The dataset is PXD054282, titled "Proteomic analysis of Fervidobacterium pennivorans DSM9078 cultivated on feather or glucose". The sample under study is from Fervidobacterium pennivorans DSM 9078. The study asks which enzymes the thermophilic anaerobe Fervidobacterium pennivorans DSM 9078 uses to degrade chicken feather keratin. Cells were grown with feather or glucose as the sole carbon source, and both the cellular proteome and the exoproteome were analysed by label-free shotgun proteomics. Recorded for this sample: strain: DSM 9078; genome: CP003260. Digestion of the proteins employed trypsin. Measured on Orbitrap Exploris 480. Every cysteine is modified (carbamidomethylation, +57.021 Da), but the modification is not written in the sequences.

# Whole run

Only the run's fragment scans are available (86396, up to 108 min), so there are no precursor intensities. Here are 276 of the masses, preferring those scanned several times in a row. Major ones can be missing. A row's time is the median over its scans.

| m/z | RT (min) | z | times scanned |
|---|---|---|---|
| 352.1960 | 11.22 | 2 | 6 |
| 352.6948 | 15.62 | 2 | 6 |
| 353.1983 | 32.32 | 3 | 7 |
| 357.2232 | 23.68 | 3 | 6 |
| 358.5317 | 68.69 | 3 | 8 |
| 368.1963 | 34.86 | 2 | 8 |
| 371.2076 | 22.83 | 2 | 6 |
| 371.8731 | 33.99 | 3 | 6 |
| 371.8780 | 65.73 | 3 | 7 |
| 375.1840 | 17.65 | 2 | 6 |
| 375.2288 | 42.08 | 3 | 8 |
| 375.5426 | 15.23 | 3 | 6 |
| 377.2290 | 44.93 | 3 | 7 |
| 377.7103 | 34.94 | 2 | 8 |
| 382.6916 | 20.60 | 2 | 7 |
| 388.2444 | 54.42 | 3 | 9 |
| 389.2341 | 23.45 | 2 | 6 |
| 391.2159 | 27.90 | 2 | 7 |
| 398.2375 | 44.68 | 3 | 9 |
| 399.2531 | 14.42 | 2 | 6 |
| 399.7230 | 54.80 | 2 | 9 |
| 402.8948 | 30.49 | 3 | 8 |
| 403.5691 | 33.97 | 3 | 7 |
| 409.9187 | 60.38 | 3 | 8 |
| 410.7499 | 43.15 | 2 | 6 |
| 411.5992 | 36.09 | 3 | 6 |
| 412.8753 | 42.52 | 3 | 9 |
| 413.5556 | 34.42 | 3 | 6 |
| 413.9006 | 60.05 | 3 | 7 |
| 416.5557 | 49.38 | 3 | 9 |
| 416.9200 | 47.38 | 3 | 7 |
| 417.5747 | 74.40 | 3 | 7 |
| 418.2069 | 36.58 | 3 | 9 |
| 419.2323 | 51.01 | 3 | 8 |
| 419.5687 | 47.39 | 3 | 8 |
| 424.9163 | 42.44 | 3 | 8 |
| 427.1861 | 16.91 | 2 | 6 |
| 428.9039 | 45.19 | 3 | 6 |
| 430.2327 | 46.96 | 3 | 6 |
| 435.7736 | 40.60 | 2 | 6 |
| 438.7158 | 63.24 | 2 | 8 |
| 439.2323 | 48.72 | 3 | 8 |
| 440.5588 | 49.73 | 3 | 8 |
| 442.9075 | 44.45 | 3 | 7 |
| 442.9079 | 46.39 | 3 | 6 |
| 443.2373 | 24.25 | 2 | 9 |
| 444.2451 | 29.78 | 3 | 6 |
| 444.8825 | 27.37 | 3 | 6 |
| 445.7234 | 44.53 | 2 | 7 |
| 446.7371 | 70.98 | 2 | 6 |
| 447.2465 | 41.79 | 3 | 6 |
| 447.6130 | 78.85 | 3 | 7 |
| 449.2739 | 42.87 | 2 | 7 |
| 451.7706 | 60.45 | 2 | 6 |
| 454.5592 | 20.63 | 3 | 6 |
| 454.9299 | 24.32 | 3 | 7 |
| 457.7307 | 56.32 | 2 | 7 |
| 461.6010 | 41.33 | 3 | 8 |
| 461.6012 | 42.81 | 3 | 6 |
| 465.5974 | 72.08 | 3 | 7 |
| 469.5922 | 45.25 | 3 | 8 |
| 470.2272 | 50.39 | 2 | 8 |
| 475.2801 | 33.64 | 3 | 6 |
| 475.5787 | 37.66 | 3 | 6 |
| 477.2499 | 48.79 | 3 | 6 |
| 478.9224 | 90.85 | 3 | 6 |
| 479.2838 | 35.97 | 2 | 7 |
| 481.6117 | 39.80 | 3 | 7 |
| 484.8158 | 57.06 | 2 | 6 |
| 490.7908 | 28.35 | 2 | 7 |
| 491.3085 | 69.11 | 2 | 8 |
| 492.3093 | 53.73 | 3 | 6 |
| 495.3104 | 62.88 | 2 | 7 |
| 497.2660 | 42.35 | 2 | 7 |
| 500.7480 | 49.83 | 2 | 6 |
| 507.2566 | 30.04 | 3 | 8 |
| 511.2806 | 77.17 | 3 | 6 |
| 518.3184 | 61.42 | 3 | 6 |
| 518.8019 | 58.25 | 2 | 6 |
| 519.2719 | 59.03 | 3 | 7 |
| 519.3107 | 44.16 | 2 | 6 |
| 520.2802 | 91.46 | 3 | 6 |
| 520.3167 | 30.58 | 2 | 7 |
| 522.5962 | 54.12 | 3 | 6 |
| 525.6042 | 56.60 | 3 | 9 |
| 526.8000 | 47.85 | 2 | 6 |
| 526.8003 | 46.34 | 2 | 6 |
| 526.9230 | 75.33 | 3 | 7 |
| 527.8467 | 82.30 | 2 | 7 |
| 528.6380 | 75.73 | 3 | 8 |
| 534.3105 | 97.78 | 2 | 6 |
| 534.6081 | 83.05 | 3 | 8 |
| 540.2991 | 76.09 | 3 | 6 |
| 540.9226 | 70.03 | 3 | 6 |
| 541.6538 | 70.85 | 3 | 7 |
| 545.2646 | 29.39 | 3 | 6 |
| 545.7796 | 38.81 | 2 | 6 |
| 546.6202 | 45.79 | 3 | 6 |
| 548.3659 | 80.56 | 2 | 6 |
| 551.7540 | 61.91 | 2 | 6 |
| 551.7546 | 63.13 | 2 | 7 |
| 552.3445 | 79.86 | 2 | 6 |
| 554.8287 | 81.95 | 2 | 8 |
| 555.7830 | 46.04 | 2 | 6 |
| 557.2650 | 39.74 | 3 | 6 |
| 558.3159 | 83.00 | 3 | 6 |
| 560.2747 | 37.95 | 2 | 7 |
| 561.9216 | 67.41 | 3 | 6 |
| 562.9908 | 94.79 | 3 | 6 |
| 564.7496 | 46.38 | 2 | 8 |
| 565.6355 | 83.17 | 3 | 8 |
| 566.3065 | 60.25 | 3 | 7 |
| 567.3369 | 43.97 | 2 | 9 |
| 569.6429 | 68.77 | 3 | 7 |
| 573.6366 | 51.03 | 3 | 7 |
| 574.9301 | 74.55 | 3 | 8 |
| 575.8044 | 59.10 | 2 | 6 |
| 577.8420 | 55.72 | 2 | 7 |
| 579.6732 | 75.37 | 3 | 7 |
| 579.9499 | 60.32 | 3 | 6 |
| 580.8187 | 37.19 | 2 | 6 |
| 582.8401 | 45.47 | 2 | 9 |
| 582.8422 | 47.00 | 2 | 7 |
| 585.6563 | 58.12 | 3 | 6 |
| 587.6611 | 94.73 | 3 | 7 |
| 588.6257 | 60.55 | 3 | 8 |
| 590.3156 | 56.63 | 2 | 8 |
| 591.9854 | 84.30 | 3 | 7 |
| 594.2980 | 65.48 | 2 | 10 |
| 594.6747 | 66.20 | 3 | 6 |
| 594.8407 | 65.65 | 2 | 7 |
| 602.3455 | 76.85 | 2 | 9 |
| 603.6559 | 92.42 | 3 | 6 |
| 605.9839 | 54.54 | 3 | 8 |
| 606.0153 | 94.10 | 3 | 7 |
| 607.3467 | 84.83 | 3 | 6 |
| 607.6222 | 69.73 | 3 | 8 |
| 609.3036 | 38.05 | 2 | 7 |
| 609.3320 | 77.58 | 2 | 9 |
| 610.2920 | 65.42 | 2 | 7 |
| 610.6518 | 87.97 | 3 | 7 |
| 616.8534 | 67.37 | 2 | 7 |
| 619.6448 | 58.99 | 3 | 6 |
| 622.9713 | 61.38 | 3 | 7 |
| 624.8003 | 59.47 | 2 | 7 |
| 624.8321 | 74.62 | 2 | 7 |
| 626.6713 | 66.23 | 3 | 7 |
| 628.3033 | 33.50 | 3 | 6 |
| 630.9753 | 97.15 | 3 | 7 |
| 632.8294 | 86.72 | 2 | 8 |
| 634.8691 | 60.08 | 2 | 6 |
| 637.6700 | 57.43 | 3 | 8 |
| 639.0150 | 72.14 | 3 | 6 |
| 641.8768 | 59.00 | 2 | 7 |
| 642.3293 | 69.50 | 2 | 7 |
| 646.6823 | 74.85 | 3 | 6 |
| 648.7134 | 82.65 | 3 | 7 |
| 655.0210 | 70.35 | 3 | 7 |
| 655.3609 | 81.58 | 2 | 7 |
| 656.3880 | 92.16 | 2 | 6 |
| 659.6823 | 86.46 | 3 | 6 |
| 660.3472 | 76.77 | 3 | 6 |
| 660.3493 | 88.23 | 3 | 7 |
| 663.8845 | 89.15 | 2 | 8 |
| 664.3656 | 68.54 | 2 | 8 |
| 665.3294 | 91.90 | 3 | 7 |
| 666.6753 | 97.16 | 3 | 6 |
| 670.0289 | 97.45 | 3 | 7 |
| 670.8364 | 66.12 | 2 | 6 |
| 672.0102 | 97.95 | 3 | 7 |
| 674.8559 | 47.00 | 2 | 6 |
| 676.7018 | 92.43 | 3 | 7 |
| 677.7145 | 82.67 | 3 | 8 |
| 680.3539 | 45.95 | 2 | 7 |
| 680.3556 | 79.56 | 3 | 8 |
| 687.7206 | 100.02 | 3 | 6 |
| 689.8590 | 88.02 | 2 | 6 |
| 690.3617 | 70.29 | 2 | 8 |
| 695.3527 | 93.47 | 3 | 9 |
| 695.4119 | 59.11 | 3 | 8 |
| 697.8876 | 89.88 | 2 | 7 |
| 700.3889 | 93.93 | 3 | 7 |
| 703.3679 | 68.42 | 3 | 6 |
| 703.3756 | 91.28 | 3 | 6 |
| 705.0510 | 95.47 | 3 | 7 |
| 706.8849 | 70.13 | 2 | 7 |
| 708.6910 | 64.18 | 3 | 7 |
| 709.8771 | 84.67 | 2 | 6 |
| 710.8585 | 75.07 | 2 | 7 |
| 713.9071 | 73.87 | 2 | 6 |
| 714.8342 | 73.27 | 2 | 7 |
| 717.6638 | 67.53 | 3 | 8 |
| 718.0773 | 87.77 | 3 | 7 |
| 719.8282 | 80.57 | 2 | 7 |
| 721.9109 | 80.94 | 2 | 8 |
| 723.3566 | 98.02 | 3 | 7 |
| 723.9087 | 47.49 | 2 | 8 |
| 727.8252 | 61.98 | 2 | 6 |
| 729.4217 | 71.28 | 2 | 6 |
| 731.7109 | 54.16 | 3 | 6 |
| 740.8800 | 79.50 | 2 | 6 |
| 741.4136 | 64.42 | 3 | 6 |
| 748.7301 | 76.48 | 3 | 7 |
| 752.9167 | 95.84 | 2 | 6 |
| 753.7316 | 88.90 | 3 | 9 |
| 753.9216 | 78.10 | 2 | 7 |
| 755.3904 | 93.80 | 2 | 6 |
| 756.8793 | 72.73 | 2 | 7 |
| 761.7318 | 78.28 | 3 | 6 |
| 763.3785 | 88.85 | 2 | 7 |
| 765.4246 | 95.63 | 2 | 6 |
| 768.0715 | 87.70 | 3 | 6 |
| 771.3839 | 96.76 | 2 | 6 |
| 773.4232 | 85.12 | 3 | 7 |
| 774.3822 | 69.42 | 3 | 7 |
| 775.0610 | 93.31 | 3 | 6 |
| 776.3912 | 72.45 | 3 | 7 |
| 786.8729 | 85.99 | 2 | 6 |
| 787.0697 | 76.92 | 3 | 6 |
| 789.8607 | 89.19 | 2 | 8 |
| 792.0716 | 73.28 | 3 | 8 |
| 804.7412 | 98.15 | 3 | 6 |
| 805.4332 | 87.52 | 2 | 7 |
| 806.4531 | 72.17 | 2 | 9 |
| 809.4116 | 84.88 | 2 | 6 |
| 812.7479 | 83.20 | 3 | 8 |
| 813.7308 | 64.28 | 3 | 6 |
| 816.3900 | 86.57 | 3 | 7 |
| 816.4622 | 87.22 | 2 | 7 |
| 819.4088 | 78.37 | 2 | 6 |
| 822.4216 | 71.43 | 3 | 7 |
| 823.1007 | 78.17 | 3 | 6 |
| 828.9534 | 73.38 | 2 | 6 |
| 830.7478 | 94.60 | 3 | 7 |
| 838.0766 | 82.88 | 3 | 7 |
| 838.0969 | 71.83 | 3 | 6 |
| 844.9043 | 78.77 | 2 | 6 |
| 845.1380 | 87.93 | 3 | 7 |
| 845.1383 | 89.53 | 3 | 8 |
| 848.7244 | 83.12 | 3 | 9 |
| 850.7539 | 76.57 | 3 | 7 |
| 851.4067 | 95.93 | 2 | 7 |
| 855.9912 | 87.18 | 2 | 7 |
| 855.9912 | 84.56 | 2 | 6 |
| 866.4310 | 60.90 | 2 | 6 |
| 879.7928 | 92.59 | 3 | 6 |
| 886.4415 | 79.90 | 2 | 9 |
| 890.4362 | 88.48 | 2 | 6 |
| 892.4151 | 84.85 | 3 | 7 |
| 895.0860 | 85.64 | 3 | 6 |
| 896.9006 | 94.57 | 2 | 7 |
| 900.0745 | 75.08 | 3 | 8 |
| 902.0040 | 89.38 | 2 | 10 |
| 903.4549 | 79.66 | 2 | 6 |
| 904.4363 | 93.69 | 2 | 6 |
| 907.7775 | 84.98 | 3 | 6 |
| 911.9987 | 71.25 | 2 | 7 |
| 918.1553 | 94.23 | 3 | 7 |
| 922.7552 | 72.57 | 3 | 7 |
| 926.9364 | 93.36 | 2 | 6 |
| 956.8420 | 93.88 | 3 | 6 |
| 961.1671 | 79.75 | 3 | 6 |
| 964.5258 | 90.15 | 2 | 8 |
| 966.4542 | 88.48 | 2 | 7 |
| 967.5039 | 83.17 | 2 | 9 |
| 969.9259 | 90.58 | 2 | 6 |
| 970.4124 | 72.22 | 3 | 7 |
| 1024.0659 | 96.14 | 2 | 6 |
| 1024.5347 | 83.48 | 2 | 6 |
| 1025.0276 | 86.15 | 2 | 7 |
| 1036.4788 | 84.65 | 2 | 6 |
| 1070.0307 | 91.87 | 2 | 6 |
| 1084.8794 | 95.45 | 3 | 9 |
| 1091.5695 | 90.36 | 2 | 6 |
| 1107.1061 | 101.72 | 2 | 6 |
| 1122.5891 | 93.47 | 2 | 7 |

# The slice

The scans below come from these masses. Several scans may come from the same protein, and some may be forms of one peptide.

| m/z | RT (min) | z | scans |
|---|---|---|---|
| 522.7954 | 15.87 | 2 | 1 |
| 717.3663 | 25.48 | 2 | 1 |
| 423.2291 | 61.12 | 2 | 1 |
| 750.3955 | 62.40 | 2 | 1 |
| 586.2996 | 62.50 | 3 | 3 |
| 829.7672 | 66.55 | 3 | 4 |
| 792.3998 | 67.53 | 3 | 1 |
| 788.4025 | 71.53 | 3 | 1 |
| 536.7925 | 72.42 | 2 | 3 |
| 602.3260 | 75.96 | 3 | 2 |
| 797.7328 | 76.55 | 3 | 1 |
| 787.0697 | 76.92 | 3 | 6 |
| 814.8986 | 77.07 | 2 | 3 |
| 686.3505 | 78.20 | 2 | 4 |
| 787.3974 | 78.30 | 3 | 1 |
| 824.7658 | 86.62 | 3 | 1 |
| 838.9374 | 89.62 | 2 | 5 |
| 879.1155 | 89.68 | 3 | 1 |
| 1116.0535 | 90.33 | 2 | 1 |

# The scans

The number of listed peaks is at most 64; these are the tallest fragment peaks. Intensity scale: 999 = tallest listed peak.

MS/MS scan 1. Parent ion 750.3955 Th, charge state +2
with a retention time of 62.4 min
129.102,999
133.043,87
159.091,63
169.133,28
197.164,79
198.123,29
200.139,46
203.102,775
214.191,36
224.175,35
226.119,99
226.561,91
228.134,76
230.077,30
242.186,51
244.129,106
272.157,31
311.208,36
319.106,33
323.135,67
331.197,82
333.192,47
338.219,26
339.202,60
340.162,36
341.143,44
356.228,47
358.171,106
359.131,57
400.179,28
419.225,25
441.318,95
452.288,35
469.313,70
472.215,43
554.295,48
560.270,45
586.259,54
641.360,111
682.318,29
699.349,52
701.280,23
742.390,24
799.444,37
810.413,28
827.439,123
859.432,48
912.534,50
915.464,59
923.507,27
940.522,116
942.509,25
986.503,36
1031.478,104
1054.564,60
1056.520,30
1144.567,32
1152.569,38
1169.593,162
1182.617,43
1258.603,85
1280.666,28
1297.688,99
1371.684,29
Fragment matches: 203.102 (y2) | 331.197 (y3) | 560.270 (y5) | 859.432 (y7) | 1031.478 (y9) | 1144.567 (y10) | 1258.603 (y11) | 1371.684 (y12) | 242.186 (b2) | 356.228 (b3) | 469.313 (b4) | 641.360 (b6) | 827.439 (b7) | 940.522 (b8) | 1054.564 (b9) | 1169.593 (b10) | 1297.688 (b11) | 224.175 (b2-18) | 338.219 (b3-18) | 339.202 (b3-17) | 452.288 (b4-17) | 810.413 (b7-17) | 1152.569 (b10-17) | 1280.666 (b11-17) | 214.191 (a2) | 441.318 (a4) | 799.444 (a7) | 912.534 (a8) | 200.139 (internal IN-28) | 228.134 (internal IN) | 230.077 (internal ND) | 244.129 (internal DK) | 358.171 (internal NDK) | 359.131 (internal GDW) | 400.179 (internal NIGD) | 472.215 (internal IGDW) | 159.091 (immonium W)
What it could be:
  KINIGDWINDKPS 0.99
Protein: ABC-type dipeptide transport system, periplasmic component (Ferpe_0409, H9UAK6)

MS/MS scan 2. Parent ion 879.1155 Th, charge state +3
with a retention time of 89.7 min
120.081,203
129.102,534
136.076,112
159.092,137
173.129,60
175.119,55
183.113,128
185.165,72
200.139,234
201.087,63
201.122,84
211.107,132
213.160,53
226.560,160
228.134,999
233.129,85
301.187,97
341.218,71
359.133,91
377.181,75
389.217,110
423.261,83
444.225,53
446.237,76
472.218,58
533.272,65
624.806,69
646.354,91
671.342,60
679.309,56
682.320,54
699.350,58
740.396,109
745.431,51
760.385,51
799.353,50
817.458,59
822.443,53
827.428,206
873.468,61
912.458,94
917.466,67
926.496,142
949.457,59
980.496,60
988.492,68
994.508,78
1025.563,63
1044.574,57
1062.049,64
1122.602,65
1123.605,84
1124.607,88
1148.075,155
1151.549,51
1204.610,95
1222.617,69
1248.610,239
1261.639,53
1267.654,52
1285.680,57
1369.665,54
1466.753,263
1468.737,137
Fragment matches: 423.261 (y3) | 740.396 (y6) | 827.428 (y7) | 926.496 (y8) | 1025.563 (y9) | 1466.753 (y13) | 912.458 (y16(2+)) | 1062.049 (y18(2+)) | 1148.075 (y20(2+)) | 1204.610 (y21(2+)) | 1261.639 (y22(2+)) | 228.134 (b2) | 341.218 (b3) | 699.350 (b6) | 211.107 (b2-17) | 682.320 (b6-17) | 200.139 (a2) | 359.133 (internal GDW) | 389.217 (internal PYK) | 446.237 (internal GPYK) | 472.218 (internal IGDW) | 136.076 (immonium Y) | 159.092 (immonium W)
What it could be:
  INIGDWINDKPSEQVVSGPYKLY 0.99
Protein: ABC-type dipeptide transport system, periplasmic component (Ferpe_0409, H9UAK6)

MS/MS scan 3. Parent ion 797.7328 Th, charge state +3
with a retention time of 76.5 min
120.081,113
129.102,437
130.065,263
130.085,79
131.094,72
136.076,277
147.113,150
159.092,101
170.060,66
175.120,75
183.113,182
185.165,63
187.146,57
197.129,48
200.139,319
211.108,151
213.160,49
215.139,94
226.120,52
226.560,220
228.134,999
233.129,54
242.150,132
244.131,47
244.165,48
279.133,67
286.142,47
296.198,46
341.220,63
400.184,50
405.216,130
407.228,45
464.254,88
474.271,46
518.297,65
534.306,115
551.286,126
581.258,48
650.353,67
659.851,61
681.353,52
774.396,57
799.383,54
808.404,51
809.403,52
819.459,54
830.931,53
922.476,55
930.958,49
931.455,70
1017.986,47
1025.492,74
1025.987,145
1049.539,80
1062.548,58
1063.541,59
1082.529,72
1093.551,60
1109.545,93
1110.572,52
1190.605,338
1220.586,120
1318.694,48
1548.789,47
Relative to scan 2, the neutral mass is about 244.15 Da lighter. Recurring here: scan 2's b2 and b3. Shifted by that mass, divided by the ion's charge: that scan's y20(2+) to 1025.987 (y18(2+) here), y21(2+) to 1082.529 (y19(2+) here).
Fragment matches: 147.113 (y1) | 407.228 (y3) | 464.254 (y4) | 551.286 (y5) | 650.353 (y6) | 1093.551 (y10) | 1190.605 (y11) | 1318.694 (y12) | 659.851 (y12(2+)) | 774.396 (y14(2+)) | 830.931 (y15(2+)) | 1025.987 (y18(2+)) | 1082.529 (y19(2+)) | 228.134 (b2) | 341.220 (b3) | 129.102 (y1-18) | 130.085 (y1-17) | 930.958 (y16-18(2+)) | 931.455 (y16-17(2+)) | 211.108 (b2-17) | 200.139 (a2) | 244.131 (internal DK) | 286.142 (internal IGD) | 400.184 (internal NIGD) | 136.076 (immonium Y) | 159.092 (immonium W)
What it could be:
  INIGDW[Dioxidation]INDKPSEQVVSGPYK 0.85
  another sequence or form 0.15
Protein: ABC-type dipeptide transport system, periplasmic component (Ferpe_0409, H9UAK6)

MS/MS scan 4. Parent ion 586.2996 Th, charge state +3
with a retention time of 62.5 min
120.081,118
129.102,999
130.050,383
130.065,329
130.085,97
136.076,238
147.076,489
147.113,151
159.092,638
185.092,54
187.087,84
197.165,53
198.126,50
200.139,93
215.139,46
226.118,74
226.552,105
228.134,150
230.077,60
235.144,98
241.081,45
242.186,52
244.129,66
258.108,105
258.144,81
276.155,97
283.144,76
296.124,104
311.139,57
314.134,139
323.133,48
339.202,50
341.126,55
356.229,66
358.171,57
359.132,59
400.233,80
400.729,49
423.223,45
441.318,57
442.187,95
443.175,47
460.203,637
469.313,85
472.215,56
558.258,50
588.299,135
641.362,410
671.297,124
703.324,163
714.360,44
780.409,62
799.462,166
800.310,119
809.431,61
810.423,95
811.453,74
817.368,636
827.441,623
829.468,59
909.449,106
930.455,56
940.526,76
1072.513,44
Relative to scan 1, the neutral mass is about 257.10 Da heavier. The peaks in common include that scan's b2, b3, b4, b6, b7 and b8. Moved by the same mass: scan 1's y2 to 460.203 (y4 here), y3 to 588.299 (y5 here), y5 to 817.368 (y7 here).
Fragment matches: 147.076 (y1) | 460.203 (y4) | 588.299 (y5) | 703.324 (y6) | 817.368 (y7) | 930.455 (y8) | 242.186 (b2) | 356.229 (b3) | 469.313 (b4) | 641.362 (b6) | 827.441 (b7) | 940.526 (b8) | 130.050 (y1-17) | 258.108 (y2-18) | 443.175 (y4-17) | 339.202 (b3-17) | 809.431 (b7-18) | 441.318 (a4) | 185.092 (internal PS) | 200.139 (internal IN-28) | 228.134 (internal IN) | 230.077 (internal ND) | 244.129 (internal DK) | 296.124 (internal PSE-18) | 314.134 (internal PSE) | 358.171 (internal NDK) | 359.132 (internal GDW) | 472.215 (internal IGDW) | 159.092 (immonium W)
What it could be:
  KINIGDWINDKPSEQ 0.99
Protein: ABC-type dipeptide transport system, periplasmic component (Ferpe_0409, H9UAK6)

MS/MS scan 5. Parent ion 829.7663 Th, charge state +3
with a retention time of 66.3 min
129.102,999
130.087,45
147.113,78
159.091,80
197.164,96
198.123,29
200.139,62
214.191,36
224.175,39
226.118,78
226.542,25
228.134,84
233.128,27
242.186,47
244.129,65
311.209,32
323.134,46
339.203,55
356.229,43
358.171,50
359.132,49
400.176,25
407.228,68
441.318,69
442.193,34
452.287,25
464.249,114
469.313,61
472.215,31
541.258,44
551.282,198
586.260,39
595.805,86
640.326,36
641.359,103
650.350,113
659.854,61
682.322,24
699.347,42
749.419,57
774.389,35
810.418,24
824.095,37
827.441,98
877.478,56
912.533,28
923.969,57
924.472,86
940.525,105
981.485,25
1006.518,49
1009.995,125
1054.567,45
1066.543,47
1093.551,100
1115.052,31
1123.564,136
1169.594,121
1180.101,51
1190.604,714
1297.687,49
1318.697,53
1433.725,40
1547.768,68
Compared with scan 4, the neutral mass is about 730.40 Da heavier. Recurring here: scan 4's b2, b3, b4, b6, b7 and b8. Shifted by that mass: scan 4's y1 to 877.478 (y8 here), y4 to 1190.604 (y11 here), y5 to 1318.697 (y12 here), y6 to 1433.725 (y13 here), y7 to 1547.768 (y14 here).
Fragment matches: 147.113 (y1) | 407.228 (y3) | 464.249 (y4) | 551.282 (y5) | 650.350 (y6) | 749.419 (y7) | 877.478 (y8) | 1006.518 (y9) | 1093.551 (y10) | 1190.604 (y11) | 595.805 (y11(2+)) | 1318.697 (y12) | 659.854 (y12(2+)) | 1433.725 (y13) | 1547.768 (y14) | 774.389 (y14(2+)) | 923.969 (y16(2+)) | 981.485 (y17(2+)) | 1009.995 (y18(2+)) | 1066.543 (y19(2+)) | 1123.564 (y20(2+)) | 1180.101 (y21(2+)) | 242.186 (b2) | 356.229 (b3) | 469.313 (b4) | 641.359 (b6) | 827.441 (b7) | 940.525 (b8) | 1054.567 (b9) | 1169.594 (b10) | 1297.687 (b11) | 129.102 (y1-18) | 130.087 (y1-17) | 1115.052 (y20-17(2+)) | 224.175 (b2-18) | 339.203 (b3-17) | 452.287 (b4-17) | 810.418 (b7-17) | 214.191 (a2) | 441.318 (a4) | 912.533 (a8) | 824.095 (prec-17(3+)) | 200.139 (internal IN-28) | 228.134 (internal IN) | 244.129 (internal DK) | 358.171 (internal NDK) | 359.132 (internal GDW) | 442.193 (internal PSEQ) | 472.215 (internal IGDW) | 541.258 (internal PSEQV) | 640.326 (internal PSEQVV) | 159.091 (immonium W) | 924.472 (y16(2+) iso1)
What it could be:
  KINIGDWINDKPSEQVVSGPYK 0.99
Protein: ABC-type dipeptide transport system, periplasmic component (Ferpe_0409, H9UAK6)

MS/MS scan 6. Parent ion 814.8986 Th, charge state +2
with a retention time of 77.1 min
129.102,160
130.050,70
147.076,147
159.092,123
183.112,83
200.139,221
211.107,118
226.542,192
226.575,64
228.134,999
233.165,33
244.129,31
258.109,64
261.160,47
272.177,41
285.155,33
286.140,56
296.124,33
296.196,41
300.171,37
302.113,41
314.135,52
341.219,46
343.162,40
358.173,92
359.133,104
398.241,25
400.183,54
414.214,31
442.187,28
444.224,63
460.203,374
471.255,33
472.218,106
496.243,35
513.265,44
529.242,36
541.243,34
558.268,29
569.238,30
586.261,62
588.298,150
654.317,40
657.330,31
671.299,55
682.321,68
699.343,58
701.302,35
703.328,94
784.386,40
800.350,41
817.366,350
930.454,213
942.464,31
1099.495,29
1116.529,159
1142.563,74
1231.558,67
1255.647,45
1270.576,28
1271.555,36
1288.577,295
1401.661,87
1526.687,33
Compared with scan 4, the neutral mass is about 128.09 Da lighter. Recurring here: that scan's y1, y4, y5, y6, y7 and y8. Shifted by that mass: scan 4's b3 to 228.134 (b2 here), b4 to 341.219 (b3 here), b6 to 513.265 (b5 here), b7 to 699.343 (b6 here).
Fragment matches: 147.076 (y1) | 460.203 (y4) | 588.298 (y5) | 703.328 (y6) | 817.366 (y7) | 930.454 (y8) | 1116.529 (y9) | 1231.558 (y10) | 1288.577 (y11) | 1401.661 (y12) | 228.134 (b2) | 341.219 (b3) | 398.241 (b4) | 513.265 (b5) | 699.343 (b6) | 130.050 (y1-17) | 258.109 (y2-18) | 442.187 (y4-18) | 800.350 (y7-17) | 400.183 (y7-18(2+)) | 1099.495 (y9-17) | 1270.576 (y11-18) | 1271.555 (y11-17) | 211.107 (b2-17) | 496.243 (b5-17) | 682.321 (b6-17) | 200.139 (a2) | 244.129 (internal DK) | 272.177 (internal WI-28) | 285.155 (internal NIG) | 286.140 (internal IGD) | 296.124 (internal PSE-18) | 300.171 (internal WI) | 302.113 (internal DW) | 314.135 (internal PSE) | 343.162 (internal IND) | 358.173 (internal NDK) | 359.133 (internal GDW) | 414.214 (internal WIN) | 471.255 (internal INDK) | 472.218 (internal IGDW) | 529.242 (internal DWIN) | 159.092 (immonium W)
What it could be:
  INIGDWINDKPSEQ 0.99
Protein: ABC-type dipeptide transport system, periplasmic component (Ferpe_0409, H9UAK6)

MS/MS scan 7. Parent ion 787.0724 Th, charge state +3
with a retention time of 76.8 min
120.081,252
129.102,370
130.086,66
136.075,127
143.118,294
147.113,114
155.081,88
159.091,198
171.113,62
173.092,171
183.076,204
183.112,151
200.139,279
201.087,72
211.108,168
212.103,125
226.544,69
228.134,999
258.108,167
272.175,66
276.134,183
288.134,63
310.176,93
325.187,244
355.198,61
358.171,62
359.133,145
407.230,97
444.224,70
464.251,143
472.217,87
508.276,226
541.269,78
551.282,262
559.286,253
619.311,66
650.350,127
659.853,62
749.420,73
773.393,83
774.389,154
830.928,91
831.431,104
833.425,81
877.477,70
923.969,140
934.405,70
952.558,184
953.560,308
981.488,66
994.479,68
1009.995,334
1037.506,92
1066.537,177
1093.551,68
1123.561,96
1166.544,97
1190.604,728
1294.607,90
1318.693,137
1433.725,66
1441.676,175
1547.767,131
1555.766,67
Compared with scan 3, this peptide measures about 31.98 Da lighter. Recurring here: scan 3's y5, y6, y10, y11, y12, y12(2+), y14(2+) and y15(2+). Moved by the same mass, divided by the ion's charge: scan 3's y18(2+) to 1009.995, y19(2+) to 1066.537.
Fragment matches: 147.113 (y1) | 310.176 (y2) | 407.230 (y3) | 464.251 (y4) | 551.282 (y5) | 650.350 (y6) | 749.420 (y7) | 877.477 (y8) | 1093.551 (y10) | 1190.604 (y11) | 1318.693 (y12) | 659.853 (y12(2+)) | 1433.725 (y13) | 1547.767 (y14) | 774.389 (y14(2+)) | 830.928 (y15(2+)) | 923.969 (y16(2+)) | 981.488 (y17(2+)) | 1009.995 (y18(2+)) | 1066.537 (y19(2+)) | 1123.561 (y20(2+)) | 228.134 (b2) | 129.102 (y1-18) | 130.086 (y1-17) | 211.108 (b2-17) | 200.139 (a2) | 143.118 (internal IG-28) | 155.081 (internal GP) | 171.113 (internal IG) | 358.171 (internal NDK) | 359.133 (internal GDW) | 472.217 (internal IGDW) | 136.075 (immonium Y) | 159.091 (immonium W) | 831.431 (y15(2+) iso1)
What it could be:
  INIGDWINDKPSEQVVSGPYK 0.99
Protein: ABC-type dipeptide transport system, periplasmic component (Ferpe_0409, H9UAK6)
Probable co-eluting peptide: EAGIGTFQIFQETYHQPTYK [z=3] - 201.087 (b2) | 258.108 (b3) | 508.276 (y4) | 773.393 (y6) | 1037.506 (y8) | 1166.544 (y9) | 1294.607 (y10) | 1441.676 (y11)

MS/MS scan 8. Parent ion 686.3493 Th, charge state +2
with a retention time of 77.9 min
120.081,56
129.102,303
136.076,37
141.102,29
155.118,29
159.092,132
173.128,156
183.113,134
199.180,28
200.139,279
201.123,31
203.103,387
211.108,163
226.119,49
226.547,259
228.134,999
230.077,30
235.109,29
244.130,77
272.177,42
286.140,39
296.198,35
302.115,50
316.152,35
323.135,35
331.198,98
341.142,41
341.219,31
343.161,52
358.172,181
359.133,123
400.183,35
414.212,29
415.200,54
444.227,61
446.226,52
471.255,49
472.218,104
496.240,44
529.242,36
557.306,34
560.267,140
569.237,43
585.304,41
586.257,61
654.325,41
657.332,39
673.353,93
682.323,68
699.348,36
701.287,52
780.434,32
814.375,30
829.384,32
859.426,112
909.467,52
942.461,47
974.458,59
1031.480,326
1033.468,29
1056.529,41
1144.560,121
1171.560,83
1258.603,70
Relative to scan 1, this peptide measures about 128.09 Da lighter. The peaks in common include scan 1's y2, y3, y5, y7, y9, y10 and y11. Moved by the same mass: scan 1's b3 to 228.134 (b2 here), b4 to 341.219 (b3 here), b7 to 699.348 (b6 here).
Fragment matches: 203.103 (y2) | 331.198 (y3) | 446.226 (y4) | 560.267 (y5) | 673.353 (y6) | 859.426 (y7) | 974.458 (y8) | 1031.480 (y9) | 1144.560 (y10) | 1258.603 (y11) | 228.134 (b2) | 341.219 (b3) | 699.348 (b6) | 585.304 (b10(2+)) | 211.108 (b2-17) | 496.240 (b5-17) | 682.323 (b6-17) | 200.139 (a2) | 230.077 (internal ND) | 244.130 (internal DK) | 286.140 (internal IGD) | 302.115 (internal DW) | 343.161 (internal IND) | 358.172 (internal NDK) | 359.133 (internal GDW) | 400.183 (internal NIGD) | 414.212 (internal WIN) | 415.200 (internal DWI) | 471.255 (internal INDK) | 472.218 (internal IGDW) | 529.242 (internal DWIN) | 159.092 (immonium W)
What it could be:
  INIGDWINDKPS 0.99
Protein: ABC-type dipeptide transport system, periplasmic component (Ferpe_0409, H9UAK6)

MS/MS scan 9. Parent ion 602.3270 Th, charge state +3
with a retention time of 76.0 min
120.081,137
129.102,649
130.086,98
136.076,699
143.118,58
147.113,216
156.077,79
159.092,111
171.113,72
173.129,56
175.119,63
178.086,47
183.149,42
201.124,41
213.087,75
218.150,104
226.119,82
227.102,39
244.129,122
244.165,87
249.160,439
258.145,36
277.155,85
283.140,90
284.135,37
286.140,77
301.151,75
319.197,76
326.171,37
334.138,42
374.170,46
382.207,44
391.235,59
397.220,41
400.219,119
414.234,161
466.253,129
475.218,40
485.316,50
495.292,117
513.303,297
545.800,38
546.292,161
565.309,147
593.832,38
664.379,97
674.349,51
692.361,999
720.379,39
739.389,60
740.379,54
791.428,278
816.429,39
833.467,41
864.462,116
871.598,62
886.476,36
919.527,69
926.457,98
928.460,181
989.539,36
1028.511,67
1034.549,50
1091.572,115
Fragment matches: 175.119 (y1) | 565.309 (y4) | 664.379 (y5) | 989.539 (y8) | 545.800 (y9(2+)) | 816.429 (b6) | 1028.511 (b8) | 326.171 (internal PDI) | 120.081 (immonium F) | 136.076 (immonium Y)
What it could be:
  KLYFYTPDIVVYQR 0.55
  another sequence or form 0.45
Protein: ABC-type dipeptide transport system, periplasmic component (Ferpe_0409, H9UAK6), if the peptide is right

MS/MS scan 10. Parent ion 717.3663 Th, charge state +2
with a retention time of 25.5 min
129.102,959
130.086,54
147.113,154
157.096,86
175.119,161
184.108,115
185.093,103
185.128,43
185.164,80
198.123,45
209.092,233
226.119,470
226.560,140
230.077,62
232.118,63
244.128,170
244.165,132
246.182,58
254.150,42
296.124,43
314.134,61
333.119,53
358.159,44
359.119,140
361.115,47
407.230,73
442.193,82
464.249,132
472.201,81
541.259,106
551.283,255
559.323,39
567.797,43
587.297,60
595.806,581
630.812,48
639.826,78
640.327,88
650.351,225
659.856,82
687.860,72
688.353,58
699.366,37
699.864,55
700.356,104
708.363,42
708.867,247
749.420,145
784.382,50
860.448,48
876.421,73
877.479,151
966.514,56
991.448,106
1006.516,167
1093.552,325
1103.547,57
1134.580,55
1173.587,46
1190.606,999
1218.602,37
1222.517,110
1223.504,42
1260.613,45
Relative to scan 7, this peptide measures about 925.48 Da lighter. Shared peaks include scan 7's y4, y5, y6, y7, y8, y10, y11 and y12(2+).
Fragment matches: 147.113 (y1) | 407.230 (y3) | 464.249 (y4) | 551.283 (y5) | 650.351 (y6) | 749.420 (y7) | 877.479 (y8) | 1006.516 (y9) | 1093.552 (y10) | 1190.606 (y11) | 595.806 (y11(2+)) | 659.856 (y12(2+)) | 244.128 (b2) | 784.382 (b7) | 129.102 (y1-18) | 130.086 (y1-17) | 860.448 (y8-17) | 1173.587 (y11-17) | 587.297 (y11-17(2+)) | 226.119 (b2-18) | 708.363 (prec-18(2+)) | 157.096 (internal PS-28) | 185.093 (internal PS) | 296.124 (internal PSE-18) | 314.134 (internal PSE) | 442.193 (internal PSEQ) | 541.259 (internal PSEQV) | 640.327 (internal PSEQVV)
What it could be:
  DKPSEQVVSGPYK 0.99
Protein: ABC-type dipeptide transport system, periplasmic component (Ferpe_0409, H9UAK6)

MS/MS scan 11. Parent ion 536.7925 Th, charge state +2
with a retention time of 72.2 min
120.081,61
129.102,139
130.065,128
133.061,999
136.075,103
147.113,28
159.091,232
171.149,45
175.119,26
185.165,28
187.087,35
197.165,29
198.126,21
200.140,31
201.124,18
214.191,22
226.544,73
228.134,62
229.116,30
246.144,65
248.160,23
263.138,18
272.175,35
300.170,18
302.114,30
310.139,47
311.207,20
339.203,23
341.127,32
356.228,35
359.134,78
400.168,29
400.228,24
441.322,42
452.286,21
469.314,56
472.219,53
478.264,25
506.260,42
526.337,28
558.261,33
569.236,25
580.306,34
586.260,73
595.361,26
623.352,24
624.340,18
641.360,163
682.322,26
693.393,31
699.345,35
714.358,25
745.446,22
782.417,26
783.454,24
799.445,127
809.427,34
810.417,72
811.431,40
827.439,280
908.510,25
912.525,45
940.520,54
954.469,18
Relative to scan 1, this peptide measures about 427.21 Da lighter. The peaks in common include that scan's b3, b4, b6, b7 and b8. Shifted by that mass: scan 1's y5 to 133.061 (y1 here).
Fragment matches: 133.061 (y1) | 246.144 (y2) | 356.228 (b3) | 469.314 (b4) | 526.337 (b5) | 641.360 (b6) | 827.439 (b7) | 940.520 (b8) | 228.134 (y2-18) | 229.116 (y2-17) | 586.260 (y5-18) | 699.345 (y6-18) | 339.203 (b3-17) | 452.286 (b4-17) | 623.352 (b6-18) | 624.340 (b6-17) | 809.427 (b7-18) | 810.417 (b7-17) | 214.191 (a2) | 799.445 (a7) | 912.525 (a8) | 272.175 (internal WI-28) | 300.170 (internal WI) | 302.114 (internal DW) | 359.134 (internal GDW) | 472.219 (internal IGDW) | 159.091 (immonium W)
What it could be:
  KINIGDWIN 0.99
Protein: ABC-type dipeptide transport system, periplasmic component (Ferpe_0409, H9UAK6)

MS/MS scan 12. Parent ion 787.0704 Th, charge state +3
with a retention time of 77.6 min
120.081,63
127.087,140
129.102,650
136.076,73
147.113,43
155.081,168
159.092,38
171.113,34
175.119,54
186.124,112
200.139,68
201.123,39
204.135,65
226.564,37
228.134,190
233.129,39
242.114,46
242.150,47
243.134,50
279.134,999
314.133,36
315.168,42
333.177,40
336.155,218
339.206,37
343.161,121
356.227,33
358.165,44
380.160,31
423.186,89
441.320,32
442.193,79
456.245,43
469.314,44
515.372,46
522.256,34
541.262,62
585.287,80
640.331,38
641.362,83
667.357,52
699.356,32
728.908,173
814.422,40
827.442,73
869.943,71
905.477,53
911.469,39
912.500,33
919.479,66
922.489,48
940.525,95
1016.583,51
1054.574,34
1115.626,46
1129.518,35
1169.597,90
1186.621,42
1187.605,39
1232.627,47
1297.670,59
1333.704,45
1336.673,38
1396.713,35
Against scan 5, this peptide measures about 128.09 Da lighter. Recurring here: scan 5's b3, b4, b6, b7, b8, b9 and b10. Shifted by that mass: scan 5's y3 to 279.134 (y2 here), y4 to 336.155 (y3 here), y5 to 423.186 (y4 here), y6 to 522.256 (y5 here).
Fragment matches: 279.134 (y2) | 336.155 (y3) | 423.186 (y4) | 522.256 (y5) | 356.227 (b3) | 469.314 (b4) | 641.362 (b6) | 827.442 (b7) | 940.525 (b8) | 1054.574 (b9) | 1169.597 (b10) | 869.943 (b15(2+)) | 919.479 (b16(2+)) | 339.206 (b3-17) | 441.320 (a4) | 242.114 (internal SGP) | 314.133 (internal PSE) | 343.161 (internal IND) | 442.193 (internal PSEQ) | 456.245 (internal EQVV) | 541.262 (internal PSEQV) | 640.331 (internal PSEQVV) | 136.076 (immonium Y) | 159.092 (immonium W)
What it could be:
  KINIGDWINDKPSEQVVSGPY 0.99
Protein: ABC-type dipeptide transport system, periplasmic component (Ferpe_0409, H9UAK6)

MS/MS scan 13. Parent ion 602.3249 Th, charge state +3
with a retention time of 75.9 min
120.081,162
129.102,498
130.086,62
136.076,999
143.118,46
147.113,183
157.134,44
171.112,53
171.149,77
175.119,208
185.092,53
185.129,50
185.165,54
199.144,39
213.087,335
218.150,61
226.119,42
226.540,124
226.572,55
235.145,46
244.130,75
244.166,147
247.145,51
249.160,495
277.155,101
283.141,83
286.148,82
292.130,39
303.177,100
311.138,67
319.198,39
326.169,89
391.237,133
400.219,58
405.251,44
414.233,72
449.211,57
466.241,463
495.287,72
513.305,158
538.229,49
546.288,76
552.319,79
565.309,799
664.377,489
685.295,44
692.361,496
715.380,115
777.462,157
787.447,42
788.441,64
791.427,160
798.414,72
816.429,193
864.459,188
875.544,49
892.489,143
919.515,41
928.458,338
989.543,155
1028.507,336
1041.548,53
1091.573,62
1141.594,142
Fragment matches: 175.119 (y1) | 303.177 (y2) | 466.241 (y3) | 565.309 (y4) | 664.377 (y5) | 777.462 (y6) | 892.489 (y7) | 989.543 (y8) | 405.251 (b3) | 552.319 (b4) | 715.380 (b5) | 816.429 (b6) | 1028.507 (b8) | 1141.594 (b9) | 286.148 (y2-17) | 449.211 (y3-17) | 798.414 (b6-18) | 171.149 (internal VV-28) | 185.092 (internal PD-28) | 199.144 (internal VV) | 213.087 (internal PD) | 249.160 (internal LY-28) | 277.155 (internal LY) | 292.130 (internal YQ) | 311.138 (internal YF) | 326.169 (internal PDI) | 120.081 (immonium F) | 136.076 (immonium Y)
What it could be:
  KLYFYTPDIVVYQR 0.99
Protein: ABC-type dipeptide transport system, periplasmic component (Ferpe_0409, H9UAK6)

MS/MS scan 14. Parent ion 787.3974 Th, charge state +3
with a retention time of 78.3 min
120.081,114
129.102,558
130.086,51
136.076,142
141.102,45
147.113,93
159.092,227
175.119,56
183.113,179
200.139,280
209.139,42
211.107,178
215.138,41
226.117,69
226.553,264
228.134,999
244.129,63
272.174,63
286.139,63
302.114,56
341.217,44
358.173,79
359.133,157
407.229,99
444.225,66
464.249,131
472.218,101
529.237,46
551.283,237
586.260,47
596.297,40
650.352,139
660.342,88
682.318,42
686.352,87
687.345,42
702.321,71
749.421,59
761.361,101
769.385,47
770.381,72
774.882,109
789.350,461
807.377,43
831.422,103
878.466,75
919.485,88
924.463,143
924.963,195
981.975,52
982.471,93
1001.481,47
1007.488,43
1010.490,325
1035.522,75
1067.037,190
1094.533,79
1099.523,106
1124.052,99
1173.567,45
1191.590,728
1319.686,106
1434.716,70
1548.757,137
Relative to scan 7, the neutral mass is about 0.97 Da heavier. The peaks in common include that scan's b2, y1, y3, y4, y5, y6 and y7. Shifted by that mass, divided by the ion's charge: scan 7's y8 to 878.466, y10 to 1094.533, y11 to 1191.590, y12 to 1319.686, y12(2+) to 660.342.
Fragment matches: 147.113 (y1) | 407.229 (y3) | 464.249 (y4) | 551.283 (y5) | 650.352 (y6) | 749.421 (y7) | 878.466 (y8) | 1094.533 (y10) | 1191.590 (y11) | 596.297 (y11(2+)) | 1319.686 (y12) | 660.342 (y12(2+)) | 1434.716 (y13) | 1548.757 (y14) | 774.882 (y14(2+)) | 831.422 (y15(2+)) | 924.463 (y16(2+)) | 981.975 (y17(2+)) | 1010.490 (y18(2+)) | 1067.037 (y19(2+)) | 1124.052 (y20(2+)) | 228.134 (b2) | 341.217 (b3) | 129.102 (y1-18) | 130.086 (y1-17) | 1173.567 (y11-18) | 1001.481 (y18-18(2+)) | 211.107 (b2-17) | 682.318 (b6-17) | 200.139 (a2) | 244.129 (internal DK) | 286.139 (internal IGD) | 302.114 (internal DW) | 358.173 (internal NDK) | 359.133 (internal GDW) | 472.218 (internal IGDW) | 136.076 (immonium Y) | 159.092 (immonium W) | 924.963 (y16(2+) iso1) | 982.471 (y17(2+) iso1)
What it could be:
  INIGDWINDKPSEQ[Deamidated]VVSGPYK 0.99
Protein: ABC-type dipeptide transport system, periplasmic component (Ferpe_0409, H9UAK6)

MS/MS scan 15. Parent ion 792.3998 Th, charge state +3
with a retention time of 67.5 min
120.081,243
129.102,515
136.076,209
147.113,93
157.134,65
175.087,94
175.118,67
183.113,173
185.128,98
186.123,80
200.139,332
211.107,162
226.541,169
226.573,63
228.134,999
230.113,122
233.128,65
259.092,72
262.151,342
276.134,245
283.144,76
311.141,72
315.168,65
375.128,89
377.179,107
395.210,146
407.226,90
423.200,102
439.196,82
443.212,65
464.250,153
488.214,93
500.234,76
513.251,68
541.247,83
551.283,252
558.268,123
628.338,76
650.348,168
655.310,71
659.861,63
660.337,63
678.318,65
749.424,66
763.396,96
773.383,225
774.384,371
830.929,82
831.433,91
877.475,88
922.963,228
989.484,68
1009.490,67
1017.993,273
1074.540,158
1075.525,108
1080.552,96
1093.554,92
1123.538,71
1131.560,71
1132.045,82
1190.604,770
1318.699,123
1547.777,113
Compared with scan 7, this peptide measures about 15.98 Da heavier. Recurring here: scan 7's y8, y10, y11, y12, y12(2+), y14, y14(2+) and y15(2+). Shifted by that mass, divided by the ion's charge: that scan's y17(2+) to 989.484, y18(2+) to 1017.993, y19(2+) to 1074.540, y20(2+) to 1131.560.
Fragment matches: 147.113 (y1) | 407.226 (y3) | 464.250 (y4) | 551.283 (y5) | 650.348 (y6) | 749.424 (y7) | 877.475 (y8) | 1093.554 (y10) | 1190.604 (y11) | 1318.699 (y12) | 659.861 (y12(2+)) | 1547.777 (y14) | 774.384 (y14(2+)) | 830.929 (y15(2+)) | 989.484 (y17(2+)) | 1017.993 (y18(2+)) | 1074.540 (y19(2+)) | 1131.560 (y20(2+)) | 228.134 (b2) | 129.102 (y1-18) | 1075.525 (y10-18) | 922.963 (y16-18(2+)) | 1009.490 (y18-17(2+)) | 211.107 (b2-17) | 200.139 (a2) | 375.128 (internal GDW[Oxidation]) | 488.214 (internal IGDW[Oxidation]) | 136.076 (immonium Y) | 831.433 (y15(2+) iso1)
What it could be:
  INIGDW[Oxidation]INDKPSEQVVSGPYK 0.75
  another sequence or form 0.25
Protein: ABC-type dipeptide transport system, periplasmic component (Ferpe_0409, H9UAK6), if the peptide is right

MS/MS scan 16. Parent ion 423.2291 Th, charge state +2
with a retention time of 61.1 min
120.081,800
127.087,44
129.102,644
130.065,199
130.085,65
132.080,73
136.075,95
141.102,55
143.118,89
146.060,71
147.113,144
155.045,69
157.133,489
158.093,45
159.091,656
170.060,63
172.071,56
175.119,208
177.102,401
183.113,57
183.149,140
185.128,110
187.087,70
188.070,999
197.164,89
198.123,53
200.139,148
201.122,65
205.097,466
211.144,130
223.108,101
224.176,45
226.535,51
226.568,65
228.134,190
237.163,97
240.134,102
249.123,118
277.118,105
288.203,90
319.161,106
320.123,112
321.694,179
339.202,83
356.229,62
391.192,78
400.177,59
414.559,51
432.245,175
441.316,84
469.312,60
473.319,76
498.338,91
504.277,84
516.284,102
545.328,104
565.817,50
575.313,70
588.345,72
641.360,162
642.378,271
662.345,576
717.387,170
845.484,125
Against scan 11, the neutral mass is about 227.13 Da lighter. Recurring here: that scan's b3, b4 and b6.
Fragment matches: 205.097 (y1) | 320.123 (y2) | 356.229 (b3) | 469.312 (b4) | 641.360 (b6) | 187.087 (y1-18) | 224.176 (b2-18) | 339.202 (b3-17) | 441.316 (a4) | 159.091 (immonium W)
What it could be:
  KINIGDW 0.55
  another sequence or form 0.45
Protein: ABC-type dipeptide transport system, periplasmic component (Ferpe_0409, H9UAK6), if the peptide is right

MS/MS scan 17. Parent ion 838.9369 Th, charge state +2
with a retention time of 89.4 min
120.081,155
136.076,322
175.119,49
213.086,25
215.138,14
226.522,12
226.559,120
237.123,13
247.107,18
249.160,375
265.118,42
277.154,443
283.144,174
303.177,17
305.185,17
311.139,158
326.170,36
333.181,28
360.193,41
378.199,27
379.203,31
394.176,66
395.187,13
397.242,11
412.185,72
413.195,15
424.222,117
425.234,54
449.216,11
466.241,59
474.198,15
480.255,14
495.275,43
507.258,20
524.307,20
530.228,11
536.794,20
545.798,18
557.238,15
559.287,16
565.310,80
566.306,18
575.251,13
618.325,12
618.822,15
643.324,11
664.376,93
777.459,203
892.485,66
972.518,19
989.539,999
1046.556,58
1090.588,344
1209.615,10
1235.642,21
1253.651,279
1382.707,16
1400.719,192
Relative to scan 13, the neutral mass is about 128.09 Da lighter. The peaks in common include that scan's y1, y2, y3, y4, y5, y6, y7 and y8. Moved by the same mass: scan 13's b3 to 277.154 (b2 here), b4 to 424.222 (b3 here).
Fragment matches: 175.119 (y1) | 303.177 (y2) | 466.241 (y3) | 565.310 (y4) | 664.376 (y5) | 777.459 (y6) | 892.485 (y7) | 989.539 (y8) | 495.275 (y8(2+)) | 1090.588 (y9) | 545.798 (y9(2+)) | 1253.651 (y10) | 1400.719 (y11) | 277.154 (b2) | 424.222 (b3) | 449.216 (y3-17) | 972.518 (y8-17) | 536.794 (y9-18(2+)) | 1235.642 (y10-18) | 618.325 (y10-18(2+)) | 618.822 (y10-17(2+)) | 1382.707 (y11-18) | 249.160 (a2) | 213.086 (internal PD) | 237.123 (internal YT-28) | 247.107 (internal YT-18) | 265.118 (internal YT) | 283.144 (internal YF-28) | 311.139 (internal YF) | 326.170 (internal PDI) | 394.176 (internal FYT-18) | 412.185 (internal FYT) | 474.198 (internal YFY) | 524.307 (internal PDIVV) | 575.251 (internal YFYT) | 120.081 (immonium F) | 136.076 (immonium Y)
What it could be:
  LYFYTPDIVVYQR 0.99
Protein: ABC-type dipeptide transport system, periplasmic component (Ferpe_0409, H9UAK6)

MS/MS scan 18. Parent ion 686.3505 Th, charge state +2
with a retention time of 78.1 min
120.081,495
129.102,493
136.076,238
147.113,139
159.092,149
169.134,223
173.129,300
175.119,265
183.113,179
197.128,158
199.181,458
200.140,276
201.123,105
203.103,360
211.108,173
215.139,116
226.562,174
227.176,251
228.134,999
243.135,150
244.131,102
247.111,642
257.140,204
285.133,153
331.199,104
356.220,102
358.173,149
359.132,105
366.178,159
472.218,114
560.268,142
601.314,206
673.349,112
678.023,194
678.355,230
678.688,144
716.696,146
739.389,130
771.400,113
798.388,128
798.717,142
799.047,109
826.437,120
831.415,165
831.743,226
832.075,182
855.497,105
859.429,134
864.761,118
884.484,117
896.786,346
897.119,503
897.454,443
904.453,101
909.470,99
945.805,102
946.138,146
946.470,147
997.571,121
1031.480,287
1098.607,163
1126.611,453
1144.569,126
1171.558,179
Same precursor as scan 8 and at about the same time. The peaks in common include that scan's b2, y2, y3, y5, y6, y7, y9 and y10.
Fragment matches: 203.103 (y2) | 331.199 (y3) | 560.268 (y5) | 673.349 (y6) | 859.429 (y7) | 1031.480 (y9) | 1144.569 (y10) | 228.134 (b2) | 211.108 (b2-17) | 200.140 (a2) | 358.173 (internal NDK) | 472.218 (internal IGDW) | 159.092 (immonium W)
What it could be:
  INIGDWINDKPS 0.99
Protein: ABC-type dipeptide transport system, periplasmic component (Ferpe_0409, H9UAK6)

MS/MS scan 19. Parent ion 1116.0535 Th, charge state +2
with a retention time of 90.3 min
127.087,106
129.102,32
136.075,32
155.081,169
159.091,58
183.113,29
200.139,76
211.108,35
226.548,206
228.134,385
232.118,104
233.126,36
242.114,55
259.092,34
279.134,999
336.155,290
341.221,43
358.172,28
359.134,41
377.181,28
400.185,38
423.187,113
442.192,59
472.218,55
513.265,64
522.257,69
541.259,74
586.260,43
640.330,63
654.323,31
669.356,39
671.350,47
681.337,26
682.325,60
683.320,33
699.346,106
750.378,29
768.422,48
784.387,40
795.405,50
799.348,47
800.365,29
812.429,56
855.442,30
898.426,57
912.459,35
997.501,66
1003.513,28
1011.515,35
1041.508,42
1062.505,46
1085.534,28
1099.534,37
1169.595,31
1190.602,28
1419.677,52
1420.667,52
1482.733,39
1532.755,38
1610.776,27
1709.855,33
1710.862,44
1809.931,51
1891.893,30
Compared with scan 12, the neutral mass is about 128.10 Da lighter. The peaks in common include that scan's y2, y3, y4 and y5. Moved by the same mass: scan 12's b3 to 228.134 (b2 here), b4 to 341.221 (b3 here), b6 to 513.265 (b5 here), b7 to 699.346 (b6 here), b8 to 812.429 (b7 here).
Fragment matches: 279.134 (y2) | 336.155 (y3) | 423.187 (y4) | 522.257 (y5) | 1062.505 (y10) | 1190.602 (y11) | 1419.677 (y13) | 1532.755 (y14) | 228.134 (b2) | 341.221 (b3) | 513.265 (b5) | 699.346 (b6) | 812.429 (b7) | 1041.508 (b9) | 1169.595 (b10) | 1482.733 (b13) | 1610.776 (b14) | 1709.855 (b15) | 855.442 (b15(2+)) | 211.108 (b2-17) | 681.337 (b6-18) | 682.325 (b6-17) | 795.405 (b7-17) | 200.139 (a2) | 671.350 (a6) | 127.087 (internal GP-28) | 155.081 (internal GP) | 242.114 (internal SGP) | 358.172 (internal NDK) | 359.134 (internal GDW) | 400.185 (internal NIGD) | 442.192 (internal PSEQ) | 472.218 (internal IGDW) | 541.259 (internal PSEQV) | 640.330 (internal PSEQVV) | 136.075 (immonium Y) | 159.091 (immonium W) | 1710.862 (b15 iso1)
What it could be:
  INIGDWINDKPSEQVVSGPY 0.99
Protein: ABC-type dipeptide transport system, periplasmic component (Ferpe_0409, H9UAK6)

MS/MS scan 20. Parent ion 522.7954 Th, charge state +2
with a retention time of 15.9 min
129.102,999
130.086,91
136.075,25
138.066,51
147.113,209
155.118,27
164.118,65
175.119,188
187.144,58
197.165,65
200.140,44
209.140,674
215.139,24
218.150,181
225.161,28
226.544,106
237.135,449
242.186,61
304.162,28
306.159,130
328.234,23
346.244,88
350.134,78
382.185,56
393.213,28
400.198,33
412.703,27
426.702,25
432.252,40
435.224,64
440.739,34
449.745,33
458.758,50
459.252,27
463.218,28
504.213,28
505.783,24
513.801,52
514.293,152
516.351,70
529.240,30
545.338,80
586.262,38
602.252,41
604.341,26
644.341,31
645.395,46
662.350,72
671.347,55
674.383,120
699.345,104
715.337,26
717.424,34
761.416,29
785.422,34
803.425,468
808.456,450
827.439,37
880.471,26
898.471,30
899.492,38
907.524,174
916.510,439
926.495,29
Fragment matches: 147.113 (y1) | 218.150 (y2) | 346.244 (y3) | 516.351 (y5) | 645.395 (y6) | 808.456 (y7) | 907.524 (y8) | 237.135 (b2) | 400.198 (b3) | 529.240 (b4) | 586.262 (b5) | 699.345 (b6) | 827.439 (b7) | 898.471 (b8) | 449.745 (b8(2+)) | 129.102 (y1-18) | 130.086 (y1-17) | 200.140 (y2-18) | 328.234 (y3-18) | 382.185 (b3-18) | 880.471 (b8-18) | 440.739 (b8-18(2+)) | 209.140 (a2) | 671.347 (a6) | 242.186 (internal LK) | 350.134 (internal YEG) | 463.218 (internal YEGL) | 136.075 (immonium Y)
What it could be:
  HVYEGLKAK 0.99
Protein: ABC-type dipeptide transport system, periplasmic component (Ferpe_0409, H9UAK6)

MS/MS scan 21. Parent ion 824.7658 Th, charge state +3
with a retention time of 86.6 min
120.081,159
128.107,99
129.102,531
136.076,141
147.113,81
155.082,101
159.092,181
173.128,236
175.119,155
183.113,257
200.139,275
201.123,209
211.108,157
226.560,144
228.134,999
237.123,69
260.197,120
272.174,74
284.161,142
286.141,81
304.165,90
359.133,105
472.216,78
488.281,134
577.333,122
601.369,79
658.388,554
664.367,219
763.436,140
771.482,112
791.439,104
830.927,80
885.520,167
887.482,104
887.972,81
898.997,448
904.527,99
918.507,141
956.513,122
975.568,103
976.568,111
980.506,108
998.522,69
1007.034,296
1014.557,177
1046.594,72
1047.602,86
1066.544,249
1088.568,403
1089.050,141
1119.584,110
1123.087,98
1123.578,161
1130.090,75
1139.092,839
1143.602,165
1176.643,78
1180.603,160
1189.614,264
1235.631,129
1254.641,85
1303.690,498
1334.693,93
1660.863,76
Compared with scan 7, the neutral mass is about 113.08 Da heavier. The peaks in common include that scan's b2. Moved by the same mass: that scan's y1 to 260.197 (y2 here), y4 to 577.333 (y5 here), y5 to 664.367 (y6 here), y6 to 763.436 (y7 here), y11 to 1303.690 (y12 here).
Fragment matches: 260.197 (y2) | 577.333 (y5) | 664.367 (y6) | 763.436 (y7) | 1119.584 (y10) | 1303.690 (y12) | 1660.863 (y15) | 830.927 (y15(2+)) | 887.482 (y16(2+)) | 980.506 (y17(2+)) | 1066.544 (y19(2+)) | 1123.087 (y20(2+)) | 228.134 (b2) | 1189.614 (y11-17) | 211.108 (b2-17) | 200.139 (a2) | 286.141 (internal IGD) | 359.133 (internal GDW) | 472.216 (internal IGDW) | 136.076 (immonium Y) | 159.092 (immonium W)
What it could be:
  INIGDWINDKPSEQVVSGPYKL 0.99
Protein: ABC-type dipeptide transport system, periplasmic component (Ferpe_0409, H9UAK6)

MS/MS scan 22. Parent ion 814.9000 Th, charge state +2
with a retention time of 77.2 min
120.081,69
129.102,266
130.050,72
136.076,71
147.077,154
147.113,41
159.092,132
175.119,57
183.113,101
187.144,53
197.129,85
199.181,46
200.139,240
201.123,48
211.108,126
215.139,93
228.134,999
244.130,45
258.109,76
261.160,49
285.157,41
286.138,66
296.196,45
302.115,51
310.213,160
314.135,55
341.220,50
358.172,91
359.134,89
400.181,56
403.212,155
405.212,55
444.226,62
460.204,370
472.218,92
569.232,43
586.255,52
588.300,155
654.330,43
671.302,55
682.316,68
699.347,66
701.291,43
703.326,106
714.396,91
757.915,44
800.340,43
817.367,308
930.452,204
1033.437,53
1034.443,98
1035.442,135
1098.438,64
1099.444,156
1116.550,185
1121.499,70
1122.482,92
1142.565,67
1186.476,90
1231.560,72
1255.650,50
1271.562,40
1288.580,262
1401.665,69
The same precursor as scan 6 and at about the same time. The peaks in common include that scan's y4, y5, y6, y7, y8, y10, y11 and y12.
Fragment matches: 147.077 (y1) | 460.204 (y4) | 588.300 (y5) | 703.326 (y6) | 817.367 (y7) | 930.452 (y8) | 1231.560 (y10) | 1288.580 (y11) | 1401.665 (y12) | 228.134 (b2) | 341.220 (b3) | 699.347 (b6) | 130.050 (y1-17) | 258.109 (y2-18) | 800.340 (y7-17) | 400.181 (y7-18(2+)) | 1271.562 (y11-17) | 211.108 (b2-17) | 682.316 (b6-17) | 200.139 (a2) | 244.130 (internal DK) | 285.157 (internal NIG) | 286.138 (internal IGD) | 302.115 (internal DW) | 314.135 (internal PSE) | 358.172 (internal NDK) | 359.134 (internal GDW) | 472.218 (internal IGDW) | 159.092 (immonium W)
What it could be:
  INIGDWINDKPSEQ 0.99
Protein: ABC-type dipeptide transport system, periplasmic component (Ferpe_0409, H9UAK6)

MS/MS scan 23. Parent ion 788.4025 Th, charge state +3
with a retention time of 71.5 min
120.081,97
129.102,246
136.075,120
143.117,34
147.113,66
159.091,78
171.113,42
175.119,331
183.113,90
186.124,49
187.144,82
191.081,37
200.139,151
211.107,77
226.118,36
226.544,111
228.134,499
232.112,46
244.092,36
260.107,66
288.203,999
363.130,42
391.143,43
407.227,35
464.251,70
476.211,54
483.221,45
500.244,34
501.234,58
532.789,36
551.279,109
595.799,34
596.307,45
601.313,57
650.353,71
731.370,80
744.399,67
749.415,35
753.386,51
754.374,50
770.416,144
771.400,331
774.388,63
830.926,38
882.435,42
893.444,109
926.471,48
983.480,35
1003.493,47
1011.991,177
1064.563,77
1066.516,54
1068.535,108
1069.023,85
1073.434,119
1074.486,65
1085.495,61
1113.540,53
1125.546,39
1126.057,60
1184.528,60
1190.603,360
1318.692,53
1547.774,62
Relative to scan 7, this peptide measures about 3.99 Da heavier. The peaks in common include that scan's y5, y6, y7, y11, y12, y14, y14(2+) and y15(2+). Shifted by that mass, divided by the ion's charge: scan 7's y17(2+) to 983.480, y18(2+) to 1011.991, y19(2+) to 1068.535, y20(2+) to 1125.546.
Fragment matches: 147.113 (y1) | 407.227 (y3) | 464.251 (y4) | 551.279 (y5) | 650.353 (y6) | 749.415 (y7) | 1190.603 (y11) | 595.799 (y11(2+)) | 1318.692 (y12) | 1547.774 (y14) | 774.388 (y14(2+)) | 830.926 (y15(2+)) | 983.480 (y17(2+)) | 1011.991 (y18(2+)) | 1068.535 (y19(2+)) | 1125.546 (y20(2+)) | 228.134 (b2) | 129.102 (y1-18) | 1003.493 (y18-17(2+)) | 211.107 (b2-17) | 200.139 (a2) | 363.130 (internal GDW[Trp->Kynurenin]) | 476.211 (internal IGDW[Trp->Kynurenin]) | 136.075 (immonium Y) | 159.091 (immonium W) | 1126.057 (y20(2+) iso1)
What it could be:
  INIGDW[Trp->Kynurenin]INDKPSEQVVSGPYK 0.85
  another sequence or form 0.15
Protein: ABC-type dipeptide transport system, periplasmic component (Ferpe_0409, H9UAK6)

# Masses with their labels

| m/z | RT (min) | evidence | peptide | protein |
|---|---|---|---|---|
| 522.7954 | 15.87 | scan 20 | HVYEGLKAK | ABC-type dipeptide transport system, periplasmic component (H9UAK6) |
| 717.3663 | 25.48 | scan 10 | DKPSEQVVSGPYK | ABC-type dipeptide transport system, periplasmic component (H9UAK6) |
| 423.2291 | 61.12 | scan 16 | KINIGDW (uncertain) | ABC-type dipeptide transport system, periplasmic component (H9UAK6), if the peptide is right |
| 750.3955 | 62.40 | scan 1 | KINIGDWINDKPS | ABC-type dipeptide transport system, periplasmic component (H9UAK6) |
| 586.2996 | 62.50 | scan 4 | KINIGDWINDKPSEQ | ABC-type dipeptide transport system, periplasmic component (H9UAK6) |
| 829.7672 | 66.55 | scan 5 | KINIGDWINDKPSEQVVSGPYK | ABC-type dipeptide transport system, periplasmic component (H9UAK6) |
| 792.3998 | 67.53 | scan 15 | INIGDW[Oxidation]INDKPSEQVVSGPYK (uncertain) | ABC-type dipeptide transport system, periplasmic component (H9UAK6), if the peptide is right |
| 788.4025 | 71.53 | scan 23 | INIGDW[Trp->Kynurenin]INDKPSEQVVSGPYK | ABC-type dipeptide transport system, periplasmic component (H9UAK6) |
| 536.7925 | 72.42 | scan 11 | KINIGDWIN | ABC-type dipeptide transport system, periplasmic component (H9UAK6) |
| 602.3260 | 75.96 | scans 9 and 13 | KLYFYTPDIVVYQR | ABC-type dipeptide transport system, periplasmic component (H9UAK6) |
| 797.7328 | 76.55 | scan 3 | INIGDW[Dioxidation]INDKPSEQVVSGPYK | ABC-type dipeptide transport system, periplasmic component (H9UAK6) |
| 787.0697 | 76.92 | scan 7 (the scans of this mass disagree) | INIGDWINDKPSEQVVSGPYK | ABC-type dipeptide transport system, periplasmic component (H9UAK6) |
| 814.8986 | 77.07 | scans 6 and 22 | INIGDWINDKPSEQ | ABC-type dipeptide transport system, periplasmic component (H9UAK6) |
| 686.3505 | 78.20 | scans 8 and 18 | INIGDWINDKPS | ABC-type dipeptide transport system, periplasmic component (H9UAK6) |
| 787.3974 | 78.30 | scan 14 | INIGDWINDKPSEQ[Deamidated]VVSGPYK | ABC-type dipeptide transport system, periplasmic component (H9UAK6) |
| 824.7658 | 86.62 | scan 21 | INIGDWINDKPSEQVVSGPYKL | ABC-type dipeptide transport system, periplasmic component (H9UAK6) |
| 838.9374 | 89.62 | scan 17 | LYFYTPDIVVYQR | ABC-type dipeptide transport system, periplasmic component (H9UAK6) |
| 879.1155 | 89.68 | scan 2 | INIGDWINDKPSEQVVSGPYKLY | ABC-type dipeptide transport system, periplasmic component (H9UAK6) |
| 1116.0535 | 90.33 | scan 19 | INIGDWINDKPSEQVVSGPY | ABC-type dipeptide transport system, periplasmic component (H9UAK6) |

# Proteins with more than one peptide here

- Scans 1, 2, 3, 4, 5, 6, 7, 8, 10, 11, 12, 13, 14, 17, 18, 19, 20, 21, 22 and 23: 15 peptides of ABC-type dipeptide transport system, periplasmic component (Ferpe_0409, H9UAK6). These scans cover residues 168-211 of its 604 residues. Scans 9, 15 and 16 may belong here too.